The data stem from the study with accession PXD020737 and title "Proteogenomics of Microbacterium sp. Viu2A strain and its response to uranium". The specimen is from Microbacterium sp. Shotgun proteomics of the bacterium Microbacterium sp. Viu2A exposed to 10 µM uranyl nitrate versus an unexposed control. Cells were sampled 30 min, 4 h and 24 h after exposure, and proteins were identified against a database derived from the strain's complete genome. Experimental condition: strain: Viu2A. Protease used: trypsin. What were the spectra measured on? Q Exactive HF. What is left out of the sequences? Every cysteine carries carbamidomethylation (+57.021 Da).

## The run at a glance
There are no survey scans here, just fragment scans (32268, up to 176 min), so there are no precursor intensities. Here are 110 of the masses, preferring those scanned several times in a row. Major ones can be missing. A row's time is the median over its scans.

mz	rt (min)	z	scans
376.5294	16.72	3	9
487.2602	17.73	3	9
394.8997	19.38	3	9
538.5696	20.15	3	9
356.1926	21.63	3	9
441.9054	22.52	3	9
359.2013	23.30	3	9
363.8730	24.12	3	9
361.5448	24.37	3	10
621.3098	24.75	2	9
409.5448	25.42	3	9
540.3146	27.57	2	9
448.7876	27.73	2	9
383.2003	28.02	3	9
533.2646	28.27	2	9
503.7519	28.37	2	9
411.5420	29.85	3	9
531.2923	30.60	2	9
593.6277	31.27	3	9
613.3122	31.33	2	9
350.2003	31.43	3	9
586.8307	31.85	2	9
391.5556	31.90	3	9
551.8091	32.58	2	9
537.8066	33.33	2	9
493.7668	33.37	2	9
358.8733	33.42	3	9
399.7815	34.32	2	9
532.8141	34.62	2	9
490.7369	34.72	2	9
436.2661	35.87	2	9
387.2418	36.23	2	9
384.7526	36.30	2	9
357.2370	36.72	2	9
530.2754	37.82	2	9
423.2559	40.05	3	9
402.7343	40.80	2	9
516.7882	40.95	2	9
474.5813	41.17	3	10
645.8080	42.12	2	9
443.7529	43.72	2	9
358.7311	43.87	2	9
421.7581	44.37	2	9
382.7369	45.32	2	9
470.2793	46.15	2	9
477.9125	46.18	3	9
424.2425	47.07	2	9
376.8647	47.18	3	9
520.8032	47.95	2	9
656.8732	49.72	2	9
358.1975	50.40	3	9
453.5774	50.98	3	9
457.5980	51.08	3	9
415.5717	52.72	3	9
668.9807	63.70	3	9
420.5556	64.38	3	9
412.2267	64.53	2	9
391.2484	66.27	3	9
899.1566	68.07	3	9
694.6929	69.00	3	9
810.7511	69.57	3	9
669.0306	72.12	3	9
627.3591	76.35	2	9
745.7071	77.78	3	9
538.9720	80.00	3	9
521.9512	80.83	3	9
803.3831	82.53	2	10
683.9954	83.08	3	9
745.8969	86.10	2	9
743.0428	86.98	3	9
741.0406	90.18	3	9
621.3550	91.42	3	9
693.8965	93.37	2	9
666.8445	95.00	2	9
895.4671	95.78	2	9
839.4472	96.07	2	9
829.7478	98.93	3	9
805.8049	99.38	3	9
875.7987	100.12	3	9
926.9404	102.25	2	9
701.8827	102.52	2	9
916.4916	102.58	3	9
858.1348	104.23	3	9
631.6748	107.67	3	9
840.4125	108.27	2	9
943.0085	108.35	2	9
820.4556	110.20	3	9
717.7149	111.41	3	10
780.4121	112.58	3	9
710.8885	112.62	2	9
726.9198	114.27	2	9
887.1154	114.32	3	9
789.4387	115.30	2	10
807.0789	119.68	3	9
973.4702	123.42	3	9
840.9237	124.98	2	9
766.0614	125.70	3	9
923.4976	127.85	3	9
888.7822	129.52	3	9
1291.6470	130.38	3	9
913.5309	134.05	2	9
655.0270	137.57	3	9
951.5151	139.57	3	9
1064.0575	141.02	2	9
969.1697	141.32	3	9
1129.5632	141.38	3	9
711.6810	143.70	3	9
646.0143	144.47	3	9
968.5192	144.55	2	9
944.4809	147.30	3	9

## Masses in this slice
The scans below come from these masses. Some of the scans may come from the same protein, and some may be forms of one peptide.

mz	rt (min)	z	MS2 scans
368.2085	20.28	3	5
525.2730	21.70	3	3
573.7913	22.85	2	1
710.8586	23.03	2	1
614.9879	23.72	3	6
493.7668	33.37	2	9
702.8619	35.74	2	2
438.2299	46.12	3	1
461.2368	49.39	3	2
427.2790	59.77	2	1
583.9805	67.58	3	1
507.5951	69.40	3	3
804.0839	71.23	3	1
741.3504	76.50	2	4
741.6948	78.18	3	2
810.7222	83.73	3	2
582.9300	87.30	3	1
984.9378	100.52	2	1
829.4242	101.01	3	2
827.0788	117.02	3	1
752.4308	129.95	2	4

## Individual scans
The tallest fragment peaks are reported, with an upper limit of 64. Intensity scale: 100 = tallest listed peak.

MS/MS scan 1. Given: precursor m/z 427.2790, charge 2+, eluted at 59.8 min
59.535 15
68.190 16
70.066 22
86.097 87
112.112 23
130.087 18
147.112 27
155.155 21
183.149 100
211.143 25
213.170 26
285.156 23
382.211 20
Matched peaks:
- 147.11: y1
- 285.16: b3
- 130.09: y1-NH3
- 183.15: int PI-CO
- 211.14: int PI
- 70.07: imm(P)
- 86.10: imm(L/I)
Call: QVGVPILK - 0.85
Source protein: Xylose transport system permease protein XylH (NS220_09925, A0A147EWM9, Microbacterium testaceum)

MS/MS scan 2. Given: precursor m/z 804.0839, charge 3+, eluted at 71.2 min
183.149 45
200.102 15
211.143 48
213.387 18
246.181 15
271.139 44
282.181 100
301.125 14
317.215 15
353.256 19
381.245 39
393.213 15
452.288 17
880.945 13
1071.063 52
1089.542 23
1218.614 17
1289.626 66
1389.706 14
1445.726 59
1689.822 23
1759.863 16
Matched peaks:
- 246.18: y2
- 317.22: y3
- 1089.54: y10
- 1218.61: y11
- 1289.63: y12
- 1445.73: y14
- 1759.86: y17
- 271.14: b3
- 282.18: int PLA
- 452.29: int PLAVA
Call: AAQPLAVAGWGVAENSENKEAAVK - 0.90
Source protein: Sugar ABC transporter substrate-binding protein (F6W70_01485, A0AAD3ZYM7, Microbacterium maritypicum)

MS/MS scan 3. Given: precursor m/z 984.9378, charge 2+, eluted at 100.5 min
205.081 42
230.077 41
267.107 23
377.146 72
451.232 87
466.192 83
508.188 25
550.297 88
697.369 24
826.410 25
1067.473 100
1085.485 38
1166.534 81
Matched peaks:
- 205.08: y2
- 466.19: y5
- 451.23: b4
- 550.30: b5
- 697.37: b6
- 826.41: b7
- 1085.49: b10
- 1067.47: b10-H2O
- 1166.53: b11-H2O
- 230.08: int GGD
- 267.11: int HE
- 377.15: int FGGD
Call: AIHEVFEDGSVTSMFGGDA - 0.90
Source protein: Ribose-phosphate diphosphokinase (NMQ05_06000, A0ACD4B9B2, Microbacterium maritypicum)

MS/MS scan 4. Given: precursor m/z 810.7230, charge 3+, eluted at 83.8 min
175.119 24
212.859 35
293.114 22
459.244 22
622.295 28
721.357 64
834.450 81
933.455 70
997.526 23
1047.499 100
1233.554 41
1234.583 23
Matched peaks:
- 175.12: y1
- 459.24: y3
- 933.46: y7
- 1047.50: y9
- 1233.55: y11
- 622.30: b6
- 721.36: b7
- 834.45: b8
- 997.53: b9
- 293.11: int YE
Call: GVDHVNVIYEAGEGGPETFFHR - 0.90
Source protein: N-acetyltransferase (F6W70_14465, A0A4Y4B3V7, Microbacterium maritypicum)

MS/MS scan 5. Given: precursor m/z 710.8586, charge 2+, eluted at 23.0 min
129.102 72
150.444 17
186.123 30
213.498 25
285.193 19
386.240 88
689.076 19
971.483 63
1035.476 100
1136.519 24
Matched peaks:
- 1035.48: y9
- 1136.52: y10
- 285.19: b3
- 386.24: b4
- 971.48: y9-CH4SO
- 129.10: a2
- 186.12: int GK
Call: VGKTPSETADLM(ox)R - 0.60
Source protein: Succinate--CoA ligase [ADP-forming] subunit alpha (sucD, A0AAJ5VD31, Microbacterium maritypicum), if the peptide is right

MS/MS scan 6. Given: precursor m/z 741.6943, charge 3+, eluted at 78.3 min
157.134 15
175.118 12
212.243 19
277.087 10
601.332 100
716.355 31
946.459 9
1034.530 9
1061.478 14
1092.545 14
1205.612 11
Matched peaks:
- 175.12: y1
- 601.33: y5
- 716.36: y6
- 946.46: y8
- 1061.48: y9
- 1034.53: b9
- 157.13: a2
Call: ALAWHVLDQGADTEDPETVR - 0.90
Source protein: Cytidylate kinase (cmk, A0A4Y4B8N2, Microbacterium maritypicum)

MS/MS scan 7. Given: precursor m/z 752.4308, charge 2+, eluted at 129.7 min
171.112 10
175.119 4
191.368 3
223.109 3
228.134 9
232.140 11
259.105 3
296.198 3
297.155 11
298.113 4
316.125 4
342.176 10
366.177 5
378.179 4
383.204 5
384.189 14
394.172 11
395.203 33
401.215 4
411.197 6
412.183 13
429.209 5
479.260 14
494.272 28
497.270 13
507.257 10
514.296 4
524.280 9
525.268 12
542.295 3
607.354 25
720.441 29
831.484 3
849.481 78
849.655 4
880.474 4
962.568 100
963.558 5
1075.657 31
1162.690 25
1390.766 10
Matched peaks:
- 175.12: y1
- 232.14: y2
- 395.20: y3
- 494.27: y4
- 607.35: y5
- 720.44: y6
- 849.48: y7
- 962.57: y8
- 1075.66: y9
- 1162.69: y10
- 1390.77: y13
- 171.11: b2
- 228.13: b3
- 342.18: b4
- 429.21: b5
- 542.30: b6
- 378.18: y3-NH3
- 411.20: b5-H2O
- 412.18: b5-NH3
- 524.28: b6-H2O
- 525.27: b6-NH3
- 880.47: b9-NH3
- 401.22: a5
- 514.30: a6
- 259.11: int GNS
- 316.13: int GGNS
Call: LGGNSLIELLVYGR - 0.99
Source protein: FAD-binding protein (NMQ05_03100, A0ACD4B7N3, Microbacterium maritypicum)

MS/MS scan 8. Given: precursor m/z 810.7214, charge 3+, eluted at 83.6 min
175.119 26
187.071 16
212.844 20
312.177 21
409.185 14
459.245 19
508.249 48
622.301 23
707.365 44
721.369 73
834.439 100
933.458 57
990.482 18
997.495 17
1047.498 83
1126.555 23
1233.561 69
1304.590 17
Same precursor as scan 4 and at about the same time. Shared peaks include that scan's b6, b7, b8, y1, y3, y7, y9 and y11.
Matched peaks:
- 175.12: y1
- 312.18: y2
- 459.25: y3
- 707.37: y5
- 933.46: y7
- 990.48: y8
- 1047.50: y9
- 1233.56: y11
- 1304.59: y12
- 409.19: b4
- 508.25: b5
- 622.30: b6
- 721.37: b7
- 834.44: b8
- 997.50: b9
- 1126.56: b10
- 187.07: int GE
Call: GVDHVNVIYEAGEGGPETFFHR - 0.99
Source protein: N-acetyltransferase (F6W70_14465, A0A4Y4B3V7, Microbacterium maritypicum)

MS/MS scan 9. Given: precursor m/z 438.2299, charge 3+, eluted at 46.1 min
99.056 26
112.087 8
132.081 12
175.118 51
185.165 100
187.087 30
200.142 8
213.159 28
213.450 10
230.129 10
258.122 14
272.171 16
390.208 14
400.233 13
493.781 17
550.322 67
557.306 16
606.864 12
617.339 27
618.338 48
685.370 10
Matched peaks: no assignments
Call: no reliable match

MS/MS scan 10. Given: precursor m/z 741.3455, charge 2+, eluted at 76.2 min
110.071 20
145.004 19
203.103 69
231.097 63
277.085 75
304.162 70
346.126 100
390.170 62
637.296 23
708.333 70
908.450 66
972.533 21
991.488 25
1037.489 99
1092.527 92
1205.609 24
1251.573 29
Matched peaks:
- 304.16: y2
- 637.30: y5
- 708.33: y6
- 908.45: y8
- 1037.49: y9
- 231.10: b2
- 346.13: b3
- 203.10: a2
Call: TEDVESLAAFDER - 0.99
Source protein: CoA ester lyase (F6W70_08070, A0AAD3X4V8, Microbacterium maritypicum)

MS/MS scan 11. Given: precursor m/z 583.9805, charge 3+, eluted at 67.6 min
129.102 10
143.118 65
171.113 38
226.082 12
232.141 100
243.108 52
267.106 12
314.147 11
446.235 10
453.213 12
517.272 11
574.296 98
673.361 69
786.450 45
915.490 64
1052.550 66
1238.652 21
Matched peaks:
- 232.14: y2
- 446.24: y4
- 517.27: y5
- 574.30: y6
- 673.36: y7
- 786.45: y8
- 915.49: y9
- 1052.55: y10
- 1238.65: y12
- 171.11: b2
- 143.12: a2
- 243.11: int NQ
- 314.15: int ANQ
- 453.21: int SVHE
Call: VANQVSVHEIVGAVDGR - 0.99
Source protein: Ribose-phosphate diphosphokinase (NMQ05_06000, A0ACD4B9B2, Microbacterium maritypicum)

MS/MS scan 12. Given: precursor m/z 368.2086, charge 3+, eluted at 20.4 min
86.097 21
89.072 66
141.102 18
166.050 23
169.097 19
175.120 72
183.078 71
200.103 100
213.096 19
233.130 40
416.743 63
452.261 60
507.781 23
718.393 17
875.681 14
Matched peaks:
- 175.12: y1
- 416.74: y7^2
- 452.26: y8^2
- 200.10: b2
- 718.39: y6-NH3
- 507.78: y9-NH3^2
- 183.08: b2-NH3
- 141.10: int AP-CO
- 169.10: int AP
Call: AQAPYAAVRR - 0.90
Source protein: Xaa-Pro aminopeptidase (F6W70_05575, A0AAD3ZZT5, Microbacterium maritypicum)

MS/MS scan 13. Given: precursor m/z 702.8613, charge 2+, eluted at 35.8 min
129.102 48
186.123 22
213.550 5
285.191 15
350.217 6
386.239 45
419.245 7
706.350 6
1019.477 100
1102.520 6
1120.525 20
Matched peaks:
- 419.25: y3
- 706.35: y6
- 1019.48: y9
- 1120.53: y10
- 285.19: b3
- 386.24: b4
- 1102.52: y10-H2O
- 129.10: a2
- 186.12: int GK
Call: VGKTPSETADLMR - 0.90
Source protein: Succinate--CoA ligase [ADP-forming] subunit alpha (sucD, A0AAJ5VD31, Microbacterium maritypicum)

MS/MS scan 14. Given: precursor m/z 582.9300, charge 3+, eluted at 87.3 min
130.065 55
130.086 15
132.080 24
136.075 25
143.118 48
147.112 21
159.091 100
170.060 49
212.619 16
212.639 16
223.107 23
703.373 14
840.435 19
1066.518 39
Matched peaks:
- 147.11: y1
- 703.37: y6
- 840.44: y7
- 1066.52: y9
- 130.09: y1-NH3
- 136.08: imm(Y)
- 159.09: imm(W)
Call: WSYEDPEHWAEGIK - 0.90
Source protein: Glucose-6-phosphate dehydrogenase assembly protein OpcA (NMQ05_08020, A0ACD4BA87, Microbacterium maritypicum)

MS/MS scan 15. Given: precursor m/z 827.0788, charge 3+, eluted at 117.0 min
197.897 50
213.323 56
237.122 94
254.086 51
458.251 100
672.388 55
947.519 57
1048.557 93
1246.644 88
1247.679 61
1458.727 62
Matched peaks:
- 458.25: y3
- 672.39: y5
- 947.52: y7
- 1048.56: y8
- 1246.64: y10
- 1458.73: y12
- 237.12: a2
Call: TYESDLLAQPDPTTFQTLPWR - 0.90
Source protein: Type I glutamate--ammonia ligase (glnA, A0ACD4BAU1, Microbacterium maritypicum)

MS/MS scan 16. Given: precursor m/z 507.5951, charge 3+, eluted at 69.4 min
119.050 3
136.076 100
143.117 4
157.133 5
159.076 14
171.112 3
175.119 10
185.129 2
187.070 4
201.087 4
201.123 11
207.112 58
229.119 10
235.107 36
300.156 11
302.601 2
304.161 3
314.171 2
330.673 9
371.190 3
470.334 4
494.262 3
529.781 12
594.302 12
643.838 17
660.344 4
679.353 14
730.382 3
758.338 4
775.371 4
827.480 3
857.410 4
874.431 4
Matched peaks:
- 175.12: y1
- 304.16: y2
- 660.34: y5
- 330.67: y5^2
- 775.37: y6
- 874.43: y7
- 494.26: y8^2
- 529.78: y9^2
- 594.30: y10^2
- 643.84: y11^2
- 679.35: y12^2
- 235.11: b2
- 758.34: y6-NH3
- 857.41: y7-NH3
- 207.11: a2
- 143.12: int AV-CO
- 157.13: int AL-CO
- 171.11: int AV
- 185.13: int AL
- 201.09: int EA
- 201.12: int VE-CO
- 229.12: int VE
- 300.16: int AVE
- 314.17: int EAL
- 371.19: int AVEA
- 136.08: imm(Y)
Call: YAVEALVDEARER - 0.99
Source protein: N-acetyltransferase (F6W70_14465, A0A4Y4B3V7, Microbacterium maritypicum)

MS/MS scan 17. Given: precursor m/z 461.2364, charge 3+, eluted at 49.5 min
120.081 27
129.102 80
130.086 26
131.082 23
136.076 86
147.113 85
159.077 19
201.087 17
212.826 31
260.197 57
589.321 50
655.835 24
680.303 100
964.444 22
Matched peaks:
- 147.11: y1
- 260.20: y2
- 589.32: y5
- 655.84: y11^2
- 159.08: b2
- 680.30: b6
- 129.10: y1-H2O
- 130.09: y1-NH3
- 131.08: a2
- 201.09: int AE
- 136.08: imm(Y)
Call: ASSRYDIAEELK - 0.99
Source protein: Alanine dehydrogenase (ald, A0AAJ5V9D9, Microbacterium maritypicum)

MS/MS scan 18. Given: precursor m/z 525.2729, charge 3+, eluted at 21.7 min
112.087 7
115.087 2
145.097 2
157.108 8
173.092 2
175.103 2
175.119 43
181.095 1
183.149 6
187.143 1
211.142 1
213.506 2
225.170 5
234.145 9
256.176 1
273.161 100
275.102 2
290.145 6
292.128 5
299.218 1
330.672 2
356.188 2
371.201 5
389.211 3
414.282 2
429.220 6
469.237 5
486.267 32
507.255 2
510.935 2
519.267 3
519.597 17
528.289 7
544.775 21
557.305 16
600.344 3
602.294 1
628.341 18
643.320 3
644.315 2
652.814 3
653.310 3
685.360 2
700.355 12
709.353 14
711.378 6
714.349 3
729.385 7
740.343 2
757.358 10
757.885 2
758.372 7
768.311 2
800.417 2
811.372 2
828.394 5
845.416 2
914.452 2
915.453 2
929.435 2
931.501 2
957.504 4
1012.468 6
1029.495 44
Matched peaks:
- 175.12: y1
- 290.15: y2
- 273.16: y4^2
- 330.67: y5^2
- 845.42: y7
- 544.78: y10^2
- 602.29: y11^2
- 652.81: y12^2
- 709.35: y13^2
- 486.27: b4
- 557.31: b5
- 628.34: b6
- 729.39: b7
- 800.42: b8
- 1029.50: b10
- 700.36: b13^2
- 157.11: y1-H2O
- 429.22: y3-NH3
- 528.29: y4-NH3
- 643.32: y5-NH3
- 757.36: y6-NH3
- 828.39: y7-NH3
- 929.44: y8-NH3
- 469.24: b4-NH3
- 711.38: b7-H2O
- 356.19: b7-H2O^2
- 1012.47: b10-NH3
- 600.34: a6
- 519.27: prec-H2O^3
- 519.60: prec-NH3^3
- 145.10: int AT-CO
- 173.09: int AT
- 256.18: int VR
- 371.20: int DVR
- 112.09: imm(R-NH3)
- 653.31: y12^2 isotope
Call: RITDAATANDVRDR - 0.99
Source protein: Glucose-6-phosphate dehydrogenase assembly protein OpcA (NMQ05_08020, A0ACD4BA87, Microbacterium maritypicum)

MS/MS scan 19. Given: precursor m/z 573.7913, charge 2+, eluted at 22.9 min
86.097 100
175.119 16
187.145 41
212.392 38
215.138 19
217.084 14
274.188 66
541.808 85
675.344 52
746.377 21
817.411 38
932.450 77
Matched peaks:
- 175.12: y1
- 274.19: y2
- 675.34: y6
- 746.38: y7
- 817.41: y8
- 932.45: y9
- 215.14: b2
- 187.15: a2
- 86.10: imm(L/I)
Call: ITDAATANDVR - 0.99
Source protein: Glucose-6-phosphate dehydrogenase assembly protein OpcA (NMQ05_08020, A0ACD4BA87, Microbacterium maritypicum)

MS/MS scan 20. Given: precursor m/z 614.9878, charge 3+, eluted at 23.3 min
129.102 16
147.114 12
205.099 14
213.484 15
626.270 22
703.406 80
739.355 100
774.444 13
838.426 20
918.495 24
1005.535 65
Matched peaks:
- 147.11: y1
- 703.41: y7
- 774.44: y8
- 918.50: y10
- 1005.54: y11
- 626.27: b7
- 739.36: b8
- 838.43: b9
- 129.10: y1-H2O
- 205.10: a2
Call: TMGHAGAIVSGSAGTAQAKK - 0.90
Source protein: Succinate--CoA ligase [ADP-forming] subunit alpha (sucD, A0AAJ5VD31, Microbacterium maritypicum)

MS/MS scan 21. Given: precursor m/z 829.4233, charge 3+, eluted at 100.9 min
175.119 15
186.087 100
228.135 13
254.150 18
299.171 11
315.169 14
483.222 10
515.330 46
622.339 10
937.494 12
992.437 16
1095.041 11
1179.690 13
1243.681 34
Matched peaks:
- 175.12: y1
- 515.33: y4
- 1243.68: y10
- 622.34: y10^2
- 186.09: b2
- 299.17: b3
- 1179.69: y10-CH4SO
- 483.22: b5-NH3
- 228.14: int NI
- 315.17: int INS
Call: ANINSLLDSAEDPQKM(ox)IDQLVR - 0.60
Source protein: PspA/IM30 family protein (F6W70_06225, A0AAD3X4A0, Microbacterium maritypicum), if the peptide is right

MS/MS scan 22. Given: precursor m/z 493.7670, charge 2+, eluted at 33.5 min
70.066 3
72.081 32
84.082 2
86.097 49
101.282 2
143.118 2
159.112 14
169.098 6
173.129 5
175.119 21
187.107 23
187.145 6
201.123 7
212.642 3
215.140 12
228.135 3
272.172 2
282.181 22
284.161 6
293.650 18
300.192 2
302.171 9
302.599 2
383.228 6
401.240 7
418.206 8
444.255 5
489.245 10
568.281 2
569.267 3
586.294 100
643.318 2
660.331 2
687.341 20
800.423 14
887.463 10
Matched peaks:
- 175.12: y1
- 418.21: y4
- 489.25: y5
- 586.29: y6
- 293.65: y6^2
- 687.34: y7
- 800.42: y8
- 887.46: y9
- 187.11: b2
- 300.19: b3
- 401.24: b4
- 568.28: y6-H2O
- 569.27: y6-NH3
- 169.10: b2-H2O
- 282.18: b3-H2O
- 383.23: b4-H2O
- 159.11: a2
- 173.13: int SL-CO
- 187.15: int LT-CO
- 201.12: int SL
- 215.14: int LT
- 284.16: int SLT-H2O
- 302.17: int SLT
- 70.07: imm(P)
- 72.08: imm(V)
- 86.10: imm(L/I)
Call: VSLTPAGADR - 0.99
Source protein: Alanine dehydrogenase (ald, A0AAJ5V9D9, Microbacterium maritypicum)

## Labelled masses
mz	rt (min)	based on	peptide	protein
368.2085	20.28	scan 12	AQAPYAAVRR	Xaa-Pro aminopeptidase (A0AAD3ZZT5)
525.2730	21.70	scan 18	RITDAATANDVRDR	Glucose-6-phosphate dehydrogenase assembly protein OpcA (A0ACD4BA87)
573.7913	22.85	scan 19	ITDAATANDVR	Glucose-6-phosphate dehydrogenase assembly protein OpcA (A0ACD4BA87)
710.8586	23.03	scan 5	VGKTPSETADLM(ox)R (uncertain)	sucD, if the peptide is right
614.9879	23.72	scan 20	TMGHAGAIVSGSAGTAQAKK	sucD
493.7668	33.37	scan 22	VSLTPAGADR	ald
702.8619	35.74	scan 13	VGKTPSETADLMR	sucD
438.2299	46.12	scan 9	not assigned	-
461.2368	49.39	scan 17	ASSRYDIAEELK	ald
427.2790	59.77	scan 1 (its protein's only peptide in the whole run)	QVGVPILK	Xylose transport system permease protein XylH (A0A147EWM9) (rests on one peptide)
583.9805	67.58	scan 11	VANQVSVHEIVGAVDGR	Ribose-phosphate diphosphokinase (A0ACD4B9B2)
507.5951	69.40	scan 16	YAVEALVDEARER	N-acetyltransferase (A0A4Y4B3V7)
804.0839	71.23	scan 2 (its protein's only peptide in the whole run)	AAQPLAVAGWGVAENSENKEAAVK	Sugar ABC transporter substrate-binding protein (A0AAD3ZYM7) (rests on one peptide)
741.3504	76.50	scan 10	TEDVESLAAFDER	CoA ester lyase (A0AAD3X4V8)
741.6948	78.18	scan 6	ALAWHVLDQGADTEDPETVR	cmk
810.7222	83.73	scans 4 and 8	GVDHVNVIYEAGEGGPETFFHR	N-acetyltransferase (A0A4Y4B3V7)
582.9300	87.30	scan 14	WSYEDPEHWAEGIK	Glucose-6-phosphate dehydrogenase assembly protein OpcA (A0ACD4BA87)
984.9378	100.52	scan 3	AIHEVFEDGSVTSMFGGDA	Ribose-phosphate diphosphokinase (A0ACD4B9B2)
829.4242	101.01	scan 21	ANINSLLDSAEDPQKM(ox)IDQLVR (uncertain)	PspA/IM30 family protein (A0AAD3X4A0), if the peptide is right
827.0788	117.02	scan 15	TYESDLLAQPDPTTFQTLPWR	glnA
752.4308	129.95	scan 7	LGGNSLIELLVYGR	FAD-binding protein (A0ACD4B7N3)

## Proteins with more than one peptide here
- Scans 3 and 11: 2 peptides of Ribose-phosphate diphosphokinase (NMQ05_06000, A0ACD4B9B2, Microbacterium maritypicum). These scans cover residues 226-242 and 326-344 of its 344 residues.
- Scans 4, 8 and 16: 2 peptides of N-acetyltransferase (F6W70_14465, A0A4Y4B3V7, Microbacterium maritypicum). These scans cover residues 96-130 of its 152 residues.
- Scans 13 and 20: 2 peptides of Succinate--CoA ligase [ADP-forming] subunit alpha (sucD, A0AAJ5VD31, Microbacterium maritypicum). These scans cover residues 253-272 and 282-294 of its 300 residues. Scan 5 may belong here too.
- Scans 14, 18 and 19: 3 peptides of Glucose-6-phosphate dehydrogenase assembly protein OpcA (NMQ05_08020, A0ACD4BA87, Microbacterium maritypicum). These scans cover residues 140-153 and 223-236 of its 311 residues.
- Scans 17 and 22: 2 peptides of Alanine dehydrogenase (ald, A0AAJ5V9D9, Microbacterium maritypicum). These scans cover residues 16-25 and 219-230 of its 364 residues.